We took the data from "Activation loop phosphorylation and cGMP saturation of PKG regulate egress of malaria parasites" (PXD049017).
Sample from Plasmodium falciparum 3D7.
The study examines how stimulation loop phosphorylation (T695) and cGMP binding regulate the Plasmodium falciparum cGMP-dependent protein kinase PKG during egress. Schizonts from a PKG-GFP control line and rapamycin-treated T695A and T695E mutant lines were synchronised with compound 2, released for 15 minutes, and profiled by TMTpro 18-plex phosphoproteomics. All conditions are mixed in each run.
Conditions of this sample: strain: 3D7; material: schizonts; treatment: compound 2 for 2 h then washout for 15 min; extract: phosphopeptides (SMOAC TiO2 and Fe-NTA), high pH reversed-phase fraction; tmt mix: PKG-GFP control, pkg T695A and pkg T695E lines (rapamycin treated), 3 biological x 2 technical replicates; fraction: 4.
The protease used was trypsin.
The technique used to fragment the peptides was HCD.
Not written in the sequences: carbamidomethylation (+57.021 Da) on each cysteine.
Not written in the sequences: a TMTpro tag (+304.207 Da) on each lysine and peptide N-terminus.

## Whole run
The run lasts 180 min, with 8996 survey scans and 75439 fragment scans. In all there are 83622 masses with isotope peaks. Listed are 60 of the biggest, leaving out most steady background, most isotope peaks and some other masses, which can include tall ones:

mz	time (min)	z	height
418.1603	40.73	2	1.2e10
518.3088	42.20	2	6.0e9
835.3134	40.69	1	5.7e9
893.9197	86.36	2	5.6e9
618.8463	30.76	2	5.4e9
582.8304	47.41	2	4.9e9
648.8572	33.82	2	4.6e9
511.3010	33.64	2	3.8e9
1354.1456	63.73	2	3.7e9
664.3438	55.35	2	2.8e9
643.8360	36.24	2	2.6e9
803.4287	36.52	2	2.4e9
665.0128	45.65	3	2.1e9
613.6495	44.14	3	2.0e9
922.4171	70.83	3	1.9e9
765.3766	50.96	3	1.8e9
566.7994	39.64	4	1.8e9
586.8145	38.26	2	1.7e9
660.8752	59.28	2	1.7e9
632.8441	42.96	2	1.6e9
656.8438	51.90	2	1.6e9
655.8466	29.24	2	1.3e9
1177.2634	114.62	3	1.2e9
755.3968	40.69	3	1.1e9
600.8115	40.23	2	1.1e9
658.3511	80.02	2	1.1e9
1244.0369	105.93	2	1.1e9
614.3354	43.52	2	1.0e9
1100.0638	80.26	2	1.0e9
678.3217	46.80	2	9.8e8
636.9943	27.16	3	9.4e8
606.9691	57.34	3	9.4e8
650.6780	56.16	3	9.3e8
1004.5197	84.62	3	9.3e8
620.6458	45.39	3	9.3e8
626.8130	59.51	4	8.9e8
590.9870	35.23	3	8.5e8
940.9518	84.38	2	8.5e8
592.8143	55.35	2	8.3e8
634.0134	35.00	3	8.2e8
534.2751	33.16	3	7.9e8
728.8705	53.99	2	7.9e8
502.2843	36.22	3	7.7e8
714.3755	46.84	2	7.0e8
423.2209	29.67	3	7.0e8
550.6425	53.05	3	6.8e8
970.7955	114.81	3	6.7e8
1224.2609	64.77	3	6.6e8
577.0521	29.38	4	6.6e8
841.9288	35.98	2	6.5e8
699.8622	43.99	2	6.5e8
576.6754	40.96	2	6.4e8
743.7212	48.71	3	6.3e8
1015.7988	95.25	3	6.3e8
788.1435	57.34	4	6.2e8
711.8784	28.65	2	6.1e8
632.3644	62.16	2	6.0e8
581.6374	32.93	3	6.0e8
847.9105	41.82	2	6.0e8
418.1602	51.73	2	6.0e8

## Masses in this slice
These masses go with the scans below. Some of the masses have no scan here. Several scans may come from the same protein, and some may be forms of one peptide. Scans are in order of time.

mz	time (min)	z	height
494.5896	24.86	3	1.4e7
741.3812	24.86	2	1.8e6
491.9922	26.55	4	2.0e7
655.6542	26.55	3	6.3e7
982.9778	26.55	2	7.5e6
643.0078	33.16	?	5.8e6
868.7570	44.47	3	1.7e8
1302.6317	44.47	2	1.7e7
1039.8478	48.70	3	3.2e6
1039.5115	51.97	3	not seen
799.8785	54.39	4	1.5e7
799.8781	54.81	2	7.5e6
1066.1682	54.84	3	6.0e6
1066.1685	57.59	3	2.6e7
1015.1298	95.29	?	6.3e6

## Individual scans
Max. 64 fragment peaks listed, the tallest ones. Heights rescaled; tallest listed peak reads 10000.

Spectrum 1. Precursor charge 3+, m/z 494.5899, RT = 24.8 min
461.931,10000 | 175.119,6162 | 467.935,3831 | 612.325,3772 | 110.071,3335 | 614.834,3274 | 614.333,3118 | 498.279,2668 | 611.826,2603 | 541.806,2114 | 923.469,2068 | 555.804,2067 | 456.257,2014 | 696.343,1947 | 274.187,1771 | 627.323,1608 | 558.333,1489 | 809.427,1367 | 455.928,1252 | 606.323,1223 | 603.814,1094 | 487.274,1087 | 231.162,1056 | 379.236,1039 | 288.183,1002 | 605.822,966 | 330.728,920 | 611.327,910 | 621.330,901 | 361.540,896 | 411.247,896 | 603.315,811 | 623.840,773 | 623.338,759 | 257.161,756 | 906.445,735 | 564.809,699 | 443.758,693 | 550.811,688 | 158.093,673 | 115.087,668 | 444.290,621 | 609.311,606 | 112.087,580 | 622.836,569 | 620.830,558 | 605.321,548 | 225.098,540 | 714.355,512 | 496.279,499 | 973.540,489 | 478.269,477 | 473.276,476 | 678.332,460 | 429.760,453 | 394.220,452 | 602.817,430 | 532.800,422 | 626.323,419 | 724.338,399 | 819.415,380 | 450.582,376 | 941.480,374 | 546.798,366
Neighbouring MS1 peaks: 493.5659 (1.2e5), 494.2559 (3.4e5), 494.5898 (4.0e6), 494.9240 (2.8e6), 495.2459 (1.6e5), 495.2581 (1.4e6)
Leading candidate: RNLS[+79.9663]ESHVR - 99%
Annotation: 110.071 is Imm-H | 112.087 is Imm-R-NH3 | 158.093 is y1-NH3 | 175.119 is y1 | 225.098 is int. SH | 231.162 is b1 2+ | 257.161 is y2-NH3 | 274.187 is y2 | 288.183 is b2 2+ | 379.236 is b4-H3PO4 2+ | 394.220 is y3-NH3 | 411.247 is y3 | 443.758 is b5-H3PO4 2+ | 461.931 is prec-H3PO4 3+ | 487.274 is b6-H3PO4 2+ | 498.279 is y4 | 555.804 is b7-H3PO4 2+ | 558.333 is b2-NH3 | 609.311 is y5-H2O | 627.323 is y5 | 696.343 is y6-H3PO4 | 809.427 is y7-H3PO4 | 923.469 is y8-H3PO4 | 973.540 is b6-H3PO4

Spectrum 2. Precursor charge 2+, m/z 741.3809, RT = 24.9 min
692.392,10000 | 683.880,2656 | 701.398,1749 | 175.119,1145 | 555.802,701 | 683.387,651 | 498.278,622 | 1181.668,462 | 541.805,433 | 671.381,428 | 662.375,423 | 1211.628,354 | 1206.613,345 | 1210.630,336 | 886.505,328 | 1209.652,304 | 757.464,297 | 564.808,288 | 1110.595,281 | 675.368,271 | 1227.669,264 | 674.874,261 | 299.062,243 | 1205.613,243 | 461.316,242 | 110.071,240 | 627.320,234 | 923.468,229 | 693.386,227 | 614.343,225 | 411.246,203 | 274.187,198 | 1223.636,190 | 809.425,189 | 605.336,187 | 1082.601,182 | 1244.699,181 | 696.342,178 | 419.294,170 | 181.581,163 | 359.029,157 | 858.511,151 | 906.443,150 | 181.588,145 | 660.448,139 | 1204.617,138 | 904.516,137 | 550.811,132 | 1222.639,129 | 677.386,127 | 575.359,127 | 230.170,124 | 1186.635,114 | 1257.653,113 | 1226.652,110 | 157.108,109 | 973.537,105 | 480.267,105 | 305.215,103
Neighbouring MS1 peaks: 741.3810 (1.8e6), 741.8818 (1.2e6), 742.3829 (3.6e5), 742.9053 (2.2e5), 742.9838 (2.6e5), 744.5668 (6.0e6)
Same neutral mass as scan 1, in a different charge state and at about the same time. The peaks in common include that scan's y1, y2, y3, y4 and y5.
Leading candidate: RNLS[+79.9663]ESHVR - 98%
Annotation: 110.071 is Imm-H | 157.108 is y1-H2O | 175.119 is y1 | 274.187 is y2 | 305.215 is tag ion | 411.246 is y3 | 461.316 is b1 | 480.267 is y4-H2O | 498.278 is y4 | 555.802 is b7-H3PO4 2+ | 575.359 is b2 | 605.336 is b8-H3PO4 2+ | 627.320 is y5 | 660.448 is a3 | 692.392 is prec-H3PO4 2+ | 696.342 is y6-H3PO4 | 757.464 is b4-H3PO4 | 809.425 is y7-H3PO4 | 886.505 is b5-H3PO4 | 923.468 is y8-H3PO4 | 973.537 is b6-H3PO4 | 1110.595 is b7-H3PO4

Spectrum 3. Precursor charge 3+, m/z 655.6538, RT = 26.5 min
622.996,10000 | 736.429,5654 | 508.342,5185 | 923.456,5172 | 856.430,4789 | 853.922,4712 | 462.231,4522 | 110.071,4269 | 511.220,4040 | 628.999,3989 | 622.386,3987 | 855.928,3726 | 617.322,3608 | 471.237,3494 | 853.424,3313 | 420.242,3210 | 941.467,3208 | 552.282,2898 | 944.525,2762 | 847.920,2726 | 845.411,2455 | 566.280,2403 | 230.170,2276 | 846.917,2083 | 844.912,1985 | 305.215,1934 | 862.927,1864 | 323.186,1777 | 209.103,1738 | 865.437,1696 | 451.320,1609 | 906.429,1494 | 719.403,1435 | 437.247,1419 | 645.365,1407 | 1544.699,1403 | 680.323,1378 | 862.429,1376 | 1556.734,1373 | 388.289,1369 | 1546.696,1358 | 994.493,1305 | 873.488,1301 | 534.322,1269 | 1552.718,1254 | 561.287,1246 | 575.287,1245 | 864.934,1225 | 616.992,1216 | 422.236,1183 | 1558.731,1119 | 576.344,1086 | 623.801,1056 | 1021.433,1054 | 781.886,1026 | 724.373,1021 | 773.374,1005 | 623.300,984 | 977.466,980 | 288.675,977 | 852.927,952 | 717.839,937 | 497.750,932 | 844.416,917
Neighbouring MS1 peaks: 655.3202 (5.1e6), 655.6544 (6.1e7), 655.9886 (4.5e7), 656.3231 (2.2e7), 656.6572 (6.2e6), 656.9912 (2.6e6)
Leading candidate: DRS[+79.9663]YDAHNNGK - 99%
Annotation: 110.071 is Imm-H | 209.103 is int. AH | 288.675 is b2 2+ | 305.215 is tag ion | 323.186 is b3-H3PO4 2+ | 420.242 is b1 | 437.247 is y5 2+ | 451.320 is y1 | 462.231 is b5-H3PO4 2+ | 497.750 is b6-H3PO4 2+ | 508.342 is y2 | 511.220 is b5 2+ | 566.280 is b7-H3PO4 2+ | 576.344 is b2 | 622.386 is y3 | 622.996 is prec-H3PO4 3+ | 623.300 is b8-H3PO4 2+ | 623.801 is b8-H3PO4 2+ iso1 | 645.365 is b3-H3PO4 | 680.323 is b9-H3PO4 2+ | 719.403 is y4-NH3 | 724.373 is y10-H3PO4 2+ | 736.429 is y4 | 873.488 is y5 | 923.456 is b5-H3PO4 | 944.525 is y6 | 994.493 is b6-H3PO4 | 1021.433 is b5

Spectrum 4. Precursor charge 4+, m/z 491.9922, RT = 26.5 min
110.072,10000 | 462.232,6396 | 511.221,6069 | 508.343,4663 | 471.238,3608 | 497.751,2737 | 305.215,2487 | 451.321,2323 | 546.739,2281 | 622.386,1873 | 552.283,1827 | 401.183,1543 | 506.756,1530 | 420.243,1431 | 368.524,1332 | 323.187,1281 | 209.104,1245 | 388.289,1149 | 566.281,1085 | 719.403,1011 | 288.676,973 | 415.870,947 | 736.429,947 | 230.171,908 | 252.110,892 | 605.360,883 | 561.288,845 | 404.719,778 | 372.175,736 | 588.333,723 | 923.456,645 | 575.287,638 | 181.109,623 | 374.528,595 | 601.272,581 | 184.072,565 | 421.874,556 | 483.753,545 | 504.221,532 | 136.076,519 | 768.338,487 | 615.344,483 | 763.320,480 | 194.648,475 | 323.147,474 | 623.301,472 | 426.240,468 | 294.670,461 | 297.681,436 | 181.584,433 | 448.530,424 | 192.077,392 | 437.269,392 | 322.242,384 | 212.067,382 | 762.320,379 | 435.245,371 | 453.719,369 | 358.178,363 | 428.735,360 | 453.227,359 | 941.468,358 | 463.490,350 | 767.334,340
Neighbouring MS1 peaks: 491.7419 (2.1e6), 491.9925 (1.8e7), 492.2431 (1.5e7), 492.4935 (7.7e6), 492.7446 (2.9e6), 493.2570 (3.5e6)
The same neutral mass as scan 3, at another charge and at about the same time. Shared peaks include scan 3's b1, b2 2+, b5 2+, y1, y2, y3 and y4.
Leading candidate: DRS[+79.9663]YDAHNNGK - 99%
Annotation: 110.072 is Imm-H | 136.076 is Imm-Y | 181.109 is int. AH-CO | 209.104 is int. AH | 252.110 is int. HN | 288.676 is b2 2+ | 305.215 is tag ion | 323.147 is int. AHN | 323.187 is b3-H3PO4 2+ | 372.175 is b3 2+ | 404.719 is b4-H3PO4 2+ | 420.243 is b1 | 428.735 is y5-NH3 2+ | 448.530 is b8 3+ | 451.321 is y1 | 462.232 is b5-H3PO4 2+ | 497.751 is b6-H3PO4 2+ | 508.343 is y2 | 511.221 is b5 2+ | 546.739 is b6 2+ | 566.281 is b7-H3PO4 2+ | 605.360 is y3-NH3 | 622.386 is y3 | 623.301 is b8-H3PO4 2+ | 719.403 is y4-NH3 | 736.429 is y4 | 923.456 is b5-H3PO4

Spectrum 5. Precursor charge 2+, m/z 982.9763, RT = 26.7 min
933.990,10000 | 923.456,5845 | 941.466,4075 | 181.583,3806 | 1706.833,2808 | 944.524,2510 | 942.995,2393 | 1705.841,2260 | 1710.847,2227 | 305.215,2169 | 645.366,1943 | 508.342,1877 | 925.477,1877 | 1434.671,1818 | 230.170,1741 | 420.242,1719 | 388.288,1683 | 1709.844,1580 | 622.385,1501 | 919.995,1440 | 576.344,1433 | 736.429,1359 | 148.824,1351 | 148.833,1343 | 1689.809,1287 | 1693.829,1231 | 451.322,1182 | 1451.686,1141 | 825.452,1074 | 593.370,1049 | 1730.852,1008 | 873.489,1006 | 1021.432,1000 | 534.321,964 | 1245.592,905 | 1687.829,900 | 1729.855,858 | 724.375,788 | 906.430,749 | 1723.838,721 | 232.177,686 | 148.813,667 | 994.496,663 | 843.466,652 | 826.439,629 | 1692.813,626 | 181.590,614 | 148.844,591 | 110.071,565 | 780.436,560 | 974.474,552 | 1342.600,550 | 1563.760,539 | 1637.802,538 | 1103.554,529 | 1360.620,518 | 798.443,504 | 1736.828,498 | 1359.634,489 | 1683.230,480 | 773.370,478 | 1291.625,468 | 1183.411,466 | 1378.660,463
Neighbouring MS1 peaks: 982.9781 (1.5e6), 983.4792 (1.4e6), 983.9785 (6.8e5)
The same neutral mass as scan 3, in a different charge state and at about the same time. Shared peaks include scan 3's b2, b5, y1, y2, y3, y4, y5 and y6.
Leading candidate: DRS[+79.9663]YDAHNNGK - 99%
Annotation: 110.071 is Imm-H | 305.215 is tag ion | 420.242 is b1 | 451.322 is y1 | 508.342 is y2 | 576.344 is b2 | 622.385 is y3 | 645.366 is b3-H3PO4 | 724.375 is y10-H3PO4 2+ | 736.429 is y4 | 873.489 is y5 | 923.456 is b5-H3PO4 | 933.990 is prec-H3PO4 2+ | 944.524 is y6 | 974.474 is prec-NH3 2+ | 994.496 is b6-H3PO4 | 1021.432 is b5 | 1245.592 is b8-H3PO4 | 1359.634 is b9-H3PO4

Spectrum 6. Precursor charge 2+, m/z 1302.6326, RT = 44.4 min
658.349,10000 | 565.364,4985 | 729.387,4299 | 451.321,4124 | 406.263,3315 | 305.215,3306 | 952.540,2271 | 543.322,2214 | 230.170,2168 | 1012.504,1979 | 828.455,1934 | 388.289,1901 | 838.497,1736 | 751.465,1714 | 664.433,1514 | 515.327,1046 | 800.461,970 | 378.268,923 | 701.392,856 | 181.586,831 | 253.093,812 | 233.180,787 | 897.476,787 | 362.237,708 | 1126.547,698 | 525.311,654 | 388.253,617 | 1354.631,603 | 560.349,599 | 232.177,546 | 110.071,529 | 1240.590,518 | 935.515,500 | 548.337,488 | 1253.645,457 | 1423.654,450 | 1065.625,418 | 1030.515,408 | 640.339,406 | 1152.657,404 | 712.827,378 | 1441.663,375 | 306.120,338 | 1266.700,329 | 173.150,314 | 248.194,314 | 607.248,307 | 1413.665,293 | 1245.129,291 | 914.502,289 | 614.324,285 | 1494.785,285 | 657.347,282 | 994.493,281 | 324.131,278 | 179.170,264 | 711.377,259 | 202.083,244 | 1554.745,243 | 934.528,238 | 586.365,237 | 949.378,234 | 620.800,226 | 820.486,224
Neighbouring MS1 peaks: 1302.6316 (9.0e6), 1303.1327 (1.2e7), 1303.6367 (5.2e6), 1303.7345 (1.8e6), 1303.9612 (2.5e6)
Leading candidate: THDAVS[+79.9663]DNNNSINSSVNK - 99%
Annotation: 110.071 is Imm-H | 202.083 is int. NS | 253.093 is int. HD | 305.215 is tag ion | 324.131 is int. HDA | 378.268 is a1 | 406.263 is b1 | 451.321 is y1 | 515.327 is a2 | 525.311 is b2-H2O | 543.322 is b2 | 548.337 is y2-NH3 | 565.364 is y2 | 620.800 is b9-H3PO4 2+ | 640.339 is b3-H2O | 658.349 is b3 | 664.433 is y3 | 701.392 is a4 | 711.377 is b4-H2O | 729.387 is b4 | 751.465 is y4 | 800.461 is a5 | 820.486 is y5-H2O | 828.455 is b5 | 838.497 is y5 | 897.476 is b6-H3PO4 | 934.528 is y6-H2O | 935.515 is y6-NH3 | 952.540 is y6 | 1012.504 is b7-H3PO4 | 1065.625 is y7 | 1126.547 is b8-H3PO4 | 1152.657 is y8 | 1240.590 is b9-H3PO4 | 1253.645 is prec-H3PO4 2+ | 1266.700 is y9 | 1354.631 is b10-H3PO4 | 1441.663 is b11-H3PO4 | 1494.785 is y11 | 1554.745 is b12-H3PO4

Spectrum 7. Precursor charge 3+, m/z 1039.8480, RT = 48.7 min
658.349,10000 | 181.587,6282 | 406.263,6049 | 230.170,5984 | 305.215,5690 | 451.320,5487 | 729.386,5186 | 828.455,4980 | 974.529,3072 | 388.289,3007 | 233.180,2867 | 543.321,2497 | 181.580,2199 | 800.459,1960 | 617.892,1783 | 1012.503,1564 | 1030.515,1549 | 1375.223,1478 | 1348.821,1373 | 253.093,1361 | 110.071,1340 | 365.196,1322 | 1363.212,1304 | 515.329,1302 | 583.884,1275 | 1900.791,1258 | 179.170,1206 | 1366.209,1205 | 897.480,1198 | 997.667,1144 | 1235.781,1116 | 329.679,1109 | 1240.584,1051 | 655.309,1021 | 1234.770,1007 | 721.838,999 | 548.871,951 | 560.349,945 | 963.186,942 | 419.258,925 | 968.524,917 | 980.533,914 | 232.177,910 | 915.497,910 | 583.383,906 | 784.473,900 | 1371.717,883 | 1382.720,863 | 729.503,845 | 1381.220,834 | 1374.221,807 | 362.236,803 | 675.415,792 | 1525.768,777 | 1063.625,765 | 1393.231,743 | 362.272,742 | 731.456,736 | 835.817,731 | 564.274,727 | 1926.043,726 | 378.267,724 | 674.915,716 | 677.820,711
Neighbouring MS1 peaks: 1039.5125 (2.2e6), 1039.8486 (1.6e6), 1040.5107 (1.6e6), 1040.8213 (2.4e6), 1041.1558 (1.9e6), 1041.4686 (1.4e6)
Leading candidate: THDAVSDNNNSINS[+79.9663]S[+79.9663]VNKK selected as M+1 - 50% / THDAVSDNNNS[+79.9663]INSS[+79.9663]VNKK selected as M+1 - 35%
The doubt is over which residue is modified.
Annotation (first sequence): 110.071 is Imm-H | 253.093 is int. HD | 305.215 is tag ion | 329.679 is b3 2+ | 365.196 is b4 2+ | 378.267 is a1 | 406.263 is b1 | 451.320 is y1 | 515.329 is a2 | 543.321 is b2 | 548.871 is y4 2+ | 564.274 is b8-NH3 2+ | 583.383 is y5-H3PO4 2+ | 583.884 is y5-H3PO4 2+ iso1 | 658.349 is b3 | 677.820 is b10-H2O 2+ | 729.386 is b4 | 800.459 is a5 | 828.455 is b5 | 897.480 is b6-H2O | 997.667 is y3 | 1012.503 is b7-H2O | 1030.515 is b7 | 1240.584 is b9-H2O

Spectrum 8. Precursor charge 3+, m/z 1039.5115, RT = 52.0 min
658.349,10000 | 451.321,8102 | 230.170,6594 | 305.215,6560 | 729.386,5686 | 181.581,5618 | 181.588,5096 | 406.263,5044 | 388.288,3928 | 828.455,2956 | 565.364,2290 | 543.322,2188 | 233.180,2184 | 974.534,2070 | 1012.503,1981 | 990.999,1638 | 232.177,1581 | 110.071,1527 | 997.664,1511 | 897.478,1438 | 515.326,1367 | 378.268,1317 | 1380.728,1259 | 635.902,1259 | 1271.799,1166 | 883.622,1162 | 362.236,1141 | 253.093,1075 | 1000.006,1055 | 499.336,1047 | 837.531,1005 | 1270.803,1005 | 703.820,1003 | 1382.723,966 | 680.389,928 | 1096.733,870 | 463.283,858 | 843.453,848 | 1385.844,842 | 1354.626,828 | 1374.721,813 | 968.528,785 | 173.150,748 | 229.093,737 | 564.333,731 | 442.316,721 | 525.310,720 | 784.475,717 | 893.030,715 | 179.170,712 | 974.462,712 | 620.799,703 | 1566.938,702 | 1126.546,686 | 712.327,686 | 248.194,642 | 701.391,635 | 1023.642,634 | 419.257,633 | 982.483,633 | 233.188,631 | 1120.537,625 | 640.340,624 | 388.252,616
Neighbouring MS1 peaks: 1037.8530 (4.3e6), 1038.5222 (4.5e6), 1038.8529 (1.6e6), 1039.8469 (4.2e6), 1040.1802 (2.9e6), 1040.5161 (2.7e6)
Relative to scan 6, the neutral mass is about 512.26 Da heavier. Shared peaks include that scan's b1, b2, b3, b4, b5 and y1.
Leading candidate: THDAVS[+79.9663]DNNNS[+79.9663]INSSVNKK - 95%
Annotation: 110.071 is Imm-H | 229.093 is int. NN | 253.093 is int. HD | 305.215 is tag ion | 378.268 is a1 | 406.263 is b1 | 442.316 is y2 2+ | 451.321 is y1 | 499.336 is y3 2+ | 515.326 is a2 | 525.310 is b2-H2O | 543.322 is b2 | 620.799 is b9-H3PO4 2+ | 635.902 is y6 2+ | 640.340 is b3-H2O | 658.349 is b3 | 701.391 is a4 | 729.386 is b4 | 828.455 is b5 | 883.622 is y2 | 897.478 is b6-H3PO4 | 997.664 is y3 | 1012.503 is b7-H3PO4 | 1096.733 is y4 | 1126.546 is b8-H3PO4 | 1270.803 is y6 | 1271.799 is y6 iso1 | 1354.626 is b10-H3PO4 | 1566.938 is y9-H3PO4

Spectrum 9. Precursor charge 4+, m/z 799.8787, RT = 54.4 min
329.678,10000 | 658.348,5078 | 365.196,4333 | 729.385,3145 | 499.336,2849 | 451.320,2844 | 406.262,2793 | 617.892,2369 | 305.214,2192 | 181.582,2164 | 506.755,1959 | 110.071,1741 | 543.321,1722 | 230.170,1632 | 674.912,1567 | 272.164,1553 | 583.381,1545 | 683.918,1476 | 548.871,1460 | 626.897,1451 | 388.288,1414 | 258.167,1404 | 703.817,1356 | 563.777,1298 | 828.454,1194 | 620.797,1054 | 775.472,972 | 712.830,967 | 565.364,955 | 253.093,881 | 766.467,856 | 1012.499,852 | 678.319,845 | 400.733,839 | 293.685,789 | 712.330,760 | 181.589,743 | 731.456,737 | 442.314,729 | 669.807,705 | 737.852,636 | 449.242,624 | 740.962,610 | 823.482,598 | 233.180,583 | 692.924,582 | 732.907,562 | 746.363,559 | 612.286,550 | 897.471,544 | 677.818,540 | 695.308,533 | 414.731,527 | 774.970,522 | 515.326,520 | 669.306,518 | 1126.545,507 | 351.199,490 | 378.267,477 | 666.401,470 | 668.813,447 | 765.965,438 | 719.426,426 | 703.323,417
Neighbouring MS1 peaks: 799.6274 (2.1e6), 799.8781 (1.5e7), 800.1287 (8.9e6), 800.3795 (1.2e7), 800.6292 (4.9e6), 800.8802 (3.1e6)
Against scan 8, this peptide measures about 79.97 Da heavier. The peaks in common include scan 8's b1, b2, b3, b4, b5, y1, y2 2+ and y3 2+.
Leading candidate: THDAVS[+79.9663]DNNNS[+79.9663]INSS[+79.9663]VNKK - 85% / THDAVS[+79.9663]DNNNS[+79.9663]INS[+79.9663]SVNKK - 15%
The doubt is over which residue is modified.
Annotation (first sequence): 110.071 is Imm-H | 253.093 is int. HD | 272.164 is b2 2+ | 305.214 is tag ion | 329.678 is b3 2+ | 365.196 is b4 2+ | 378.267 is a1 | 406.262 is b1 | 414.731 is b5 2+ | 442.314 is y2 2+ | 449.242 is b6-H3PO4 2+ | 451.320 is y1 | 499.336 is y3 2+ | 506.755 is b7-H3PO4 2+ | 515.326 is a2 | 543.321 is b2 | 548.871 is y4 2+ | 563.777 is b8-H3PO4 2+ | 583.381 is y5-H3PO4 2+ | 620.797 is b9-H3PO4 2+ | 626.897 is y6-H3PO4 2+ | 658.348 is b3 | 677.818 is b10-H3PO4 2+ | 678.319 is b10-H3PO4 2+ iso1 | 683.918 is y7-H3PO4 2+ | 729.385 is b4 | 732.907 is y7 2+ | 828.454 is b5 | 897.471 is b6-H3PO4 | 1012.499 is b7-H3PO4 | 1126.545 is b8-H3PO4

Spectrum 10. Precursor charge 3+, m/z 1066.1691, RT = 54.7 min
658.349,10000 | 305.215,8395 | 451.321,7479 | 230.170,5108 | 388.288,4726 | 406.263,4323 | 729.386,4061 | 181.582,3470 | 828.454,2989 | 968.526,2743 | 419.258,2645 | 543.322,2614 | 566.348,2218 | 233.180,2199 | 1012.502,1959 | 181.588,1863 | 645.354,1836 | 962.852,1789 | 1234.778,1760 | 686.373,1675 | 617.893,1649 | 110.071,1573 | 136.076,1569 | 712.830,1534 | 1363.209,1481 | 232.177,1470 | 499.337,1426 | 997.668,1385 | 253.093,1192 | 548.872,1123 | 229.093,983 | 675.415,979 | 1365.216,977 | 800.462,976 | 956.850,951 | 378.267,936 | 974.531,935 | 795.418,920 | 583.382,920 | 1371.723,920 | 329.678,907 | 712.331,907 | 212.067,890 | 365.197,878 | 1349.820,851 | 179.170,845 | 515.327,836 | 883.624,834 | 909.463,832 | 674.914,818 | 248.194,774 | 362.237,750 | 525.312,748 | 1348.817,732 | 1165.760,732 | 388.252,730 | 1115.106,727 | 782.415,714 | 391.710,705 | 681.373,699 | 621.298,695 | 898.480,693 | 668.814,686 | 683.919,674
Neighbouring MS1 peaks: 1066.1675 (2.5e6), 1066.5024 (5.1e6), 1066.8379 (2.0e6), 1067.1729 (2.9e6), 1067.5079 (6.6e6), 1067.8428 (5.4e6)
The same neutral mass as scan 9, in a different charge state and at about the same time. Shared peaks include that scan's b3, b3 2+, b4, b4 2+, b5, y1, y3 2+ and y4 2+.
Leading candidate: THDAVS[+79.9663]DNNNS[+79.9663]INSS[+79.9663]VNKK - 55% / THDAVS[+79.9663]DNNNSINS[+79.9663]S[+79.9663]VNKK - 30% / THDAVSDNNNS[+79.9663]INS[+79.9663]S[+79.9663]VNKK - 5%
The doubt is over which residue is modified.
Annotation (first sequence): 110.071 is Imm-H | 305.215 is tag ion | 329.678 is b3 2+ | 365.197 is b4 2+ | 378.267 is a1 | 406.263 is b1 | 451.321 is y1 | 499.337 is y3 2+ | 515.327 is a2 | 525.312 is b2-H2O | 543.322 is b2 | 548.872 is y4 2+ | 583.382 is y5-H3PO4 2+ | 658.349 is b3 | 683.919 is y7-H3PO4 2+ | 729.386 is b4 | 800.462 is a5 | 828.454 is b5 | 883.624 is y2 | 997.668 is y3 | 1012.502 is b7-H3PO4 | 1165.760 is y5-H3PO4

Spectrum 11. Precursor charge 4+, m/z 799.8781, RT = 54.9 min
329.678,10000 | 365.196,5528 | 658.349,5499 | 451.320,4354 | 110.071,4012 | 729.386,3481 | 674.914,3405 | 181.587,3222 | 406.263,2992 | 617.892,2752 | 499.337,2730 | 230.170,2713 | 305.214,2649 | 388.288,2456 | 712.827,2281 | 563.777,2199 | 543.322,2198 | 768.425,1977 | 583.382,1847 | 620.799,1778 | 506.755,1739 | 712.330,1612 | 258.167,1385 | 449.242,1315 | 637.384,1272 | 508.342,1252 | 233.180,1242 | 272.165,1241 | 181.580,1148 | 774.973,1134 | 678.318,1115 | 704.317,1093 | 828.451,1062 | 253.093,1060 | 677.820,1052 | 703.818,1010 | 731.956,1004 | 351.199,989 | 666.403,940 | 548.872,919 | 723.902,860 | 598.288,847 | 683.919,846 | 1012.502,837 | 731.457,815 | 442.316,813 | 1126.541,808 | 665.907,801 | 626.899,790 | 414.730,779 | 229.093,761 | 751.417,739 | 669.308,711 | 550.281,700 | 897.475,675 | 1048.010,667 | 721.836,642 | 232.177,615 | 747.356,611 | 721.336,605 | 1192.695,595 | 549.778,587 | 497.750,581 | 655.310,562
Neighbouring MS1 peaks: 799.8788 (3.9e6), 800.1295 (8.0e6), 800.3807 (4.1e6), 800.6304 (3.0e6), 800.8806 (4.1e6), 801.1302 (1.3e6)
The same precursor as scan 9 and at about the same time. A modification may sit on another residue here, which would move the fragments between the two sites. Recurring here: scan 9's b4, b4 2+, b5, b5 2+, y1, y2 2+, y3 2+ and y4 2+.
Leading candidate: THDAVS[+79.9663]DNNNSINS[+79.9663]S[+79.9663]VNKK - 60% / THDAVS[+79.9663]DNNNS[+79.9663]INSS[+79.9663]VNKK - 30% / THDAVS[+79.9663]DNNNS[+79.9663]INS[+79.9663]SVNKK - 5%
The doubt is over which residue is modified.
Annotation (first sequence): 110.071 is Imm-H | 229.093 is int. NN | 253.093 is int. HD | 272.165 is b2 2+ | 305.214 is tag ion | 329.678 is b3 2+ | 365.196 is b4 2+ | 406.263 is b1 | 414.730 is b5 2+ | 442.316 is y2 2+ | 449.242 is b6-H3PO4 2+ | 451.320 is y1 | 499.337 is y3 2+ | 506.755 is b7-H3PO4 2+ | 543.322 is b2 | 548.872 is y4 2+ | 563.777 is b8-H3PO4 2+ | 583.382 is y5-H3PO4 2+ | 620.799 is b9-H3PO4 2+ | 658.349 is b3 | 677.820 is b10-H3PO4 2+ | 678.318 is b10-H3PO4 2+ iso1 | 721.336 is b11-H3PO4 2+ | 721.836 is b11-H3PO4 2+ iso1 | 723.902 is y7-H3PO4 2+ | 729.386 is b4 | 828.451 is b5 | 897.475 is b6-H3PO4 | 1012.502 is b7-H3PO4 | 1126.541 is b8-H3PO4

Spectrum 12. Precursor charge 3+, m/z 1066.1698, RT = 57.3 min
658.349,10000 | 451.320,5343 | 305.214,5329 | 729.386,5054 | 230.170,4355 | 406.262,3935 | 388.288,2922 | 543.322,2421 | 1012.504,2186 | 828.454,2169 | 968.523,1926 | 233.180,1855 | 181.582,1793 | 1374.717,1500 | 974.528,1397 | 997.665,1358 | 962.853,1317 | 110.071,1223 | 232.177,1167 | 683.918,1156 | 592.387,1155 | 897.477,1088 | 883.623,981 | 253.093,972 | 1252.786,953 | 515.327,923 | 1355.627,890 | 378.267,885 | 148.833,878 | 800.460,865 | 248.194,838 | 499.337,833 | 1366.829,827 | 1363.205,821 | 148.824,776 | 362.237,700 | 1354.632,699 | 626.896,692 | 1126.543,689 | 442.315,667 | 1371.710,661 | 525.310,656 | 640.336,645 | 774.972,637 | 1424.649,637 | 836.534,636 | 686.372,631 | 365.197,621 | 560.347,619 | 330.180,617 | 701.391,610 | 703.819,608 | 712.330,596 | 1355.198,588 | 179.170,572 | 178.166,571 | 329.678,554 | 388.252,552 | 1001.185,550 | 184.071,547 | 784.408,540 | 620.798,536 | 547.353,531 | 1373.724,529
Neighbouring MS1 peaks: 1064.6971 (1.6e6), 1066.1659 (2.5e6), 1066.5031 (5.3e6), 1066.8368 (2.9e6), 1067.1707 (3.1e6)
Same neutral mass as scan 9, in a different charge state, but 3 min later. A modification may sit on another residue here, which would move the fragments between the two sites. The peaks in common include scan 9's b3, b3 2+, b4, b4 2+, b5, y1, y2 2+ and y3 2+.
Leading candidate: THDAVS[+79.9663]DNNNS[+79.9663]INS[+79.9663]SVNKK - 75% / THDAVS[+79.9663]DNNNS[+79.9663]INSS[+79.9663]VNKK - 25%
The doubt is over which residue is modified.
Annotation (first sequence): 110.071 is Imm-H | 253.093 is int. HD | 305.214 is tag ion | 329.678 is b3 2+ | 365.197 is b4 2+ | 378.267 is a1 | 406.262 is b1 | 442.315 is y2 2+ | 451.320 is y1 | 499.337 is y3 2+ | 515.327 is a2 | 525.310 is b2-H2O | 543.322 is b2 | 547.353 is int. NK | 592.387 is y5 2+ | 620.798 is b9-H3PO4 2+ | 626.896 is y6-H3PO4 2+ | 640.336 is b3-H2O | 658.349 is b3 | 683.918 is y7-H3PO4 2+ | 701.391 is a4 | 729.386 is b4 | 800.460 is a5 | 828.454 is b5 | 883.623 is y2 | 897.477 is b6-H3PO4 | 997.665 is y3 | 1012.504 is b7-H3PO4 | 1126.543 is b8-H3PO4 | 1252.786 is y6-H3PO4 | 1354.632 is b10-H3PO4 | 1355.627 is b10-H3PO4 iso1 | 1366.829 is y7-H3PO4

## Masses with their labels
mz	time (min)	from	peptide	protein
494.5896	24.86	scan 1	RNLS[+79.9663]ESHVR	phosphatidate phosphatase (O77317)
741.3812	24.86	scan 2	RNLS[+79.9663]ESHVR	phosphatidate phosphatase (O77317)
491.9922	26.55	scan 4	DRS[+79.9663]YDAHNNGK	phosphatidate phosphatase (O77317)
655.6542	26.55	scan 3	DRS[+79.9663]YDAHNNGK	phosphatidate phosphatase (O77317)
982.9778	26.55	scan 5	DRS[+79.9663]YDAHNNGK	phosphatidate phosphatase (O77317)
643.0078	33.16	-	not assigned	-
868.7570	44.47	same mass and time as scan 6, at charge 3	THDAVS[+79.9663]DNNNSINSSVNK	phosphatidate phosphatase (O77317)
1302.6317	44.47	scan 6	THDAVS[+79.9663]DNNNSINSSVNK	phosphatidate phosphatase (O77317)
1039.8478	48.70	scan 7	THDAVSDNNNSINS[+79.9663]S[+79.9663]VNKK selected as M+1 (site uncertain)	phosphatidate phosphatase (O77317)
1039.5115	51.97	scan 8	THDAVS[+79.9663]DNNNS[+79.9663]INSSVNKK	phosphatidate phosphatase (O77317)
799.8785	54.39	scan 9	THDAVS[+79.9663]DNNNS[+79.9663]INSS[+79.9663]VNKK (site uncertain)	phosphatidate phosphatase (O77317)
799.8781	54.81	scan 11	THDAVS[+79.9663]DNNNSINS[+79.9663]S[+79.9663]VNKK (site uncertain)	phosphatidate phosphatase (O77317)
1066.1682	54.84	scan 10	THDAVS[+79.9663]DNNNS[+79.9663]INSS[+79.9663]VNKK (site uncertain)	phosphatidate phosphatase (O77317)
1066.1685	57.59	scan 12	THDAVS[+79.9663]DNNNS[+79.9663]INS[+79.9663]SVNKK (site uncertain)	phosphatidate phosphatase (O77317)
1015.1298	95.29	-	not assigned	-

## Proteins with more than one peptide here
- Scans 1, 2, 3, 4, 5, 6, 7, 8, 9, 10, 11 and 12: 4 peptides of phosphatidate phosphatase (PF3D7_0303200, O77317). These scans cover residues 259-277, 311-319 and 330-340 of its 1162 residues.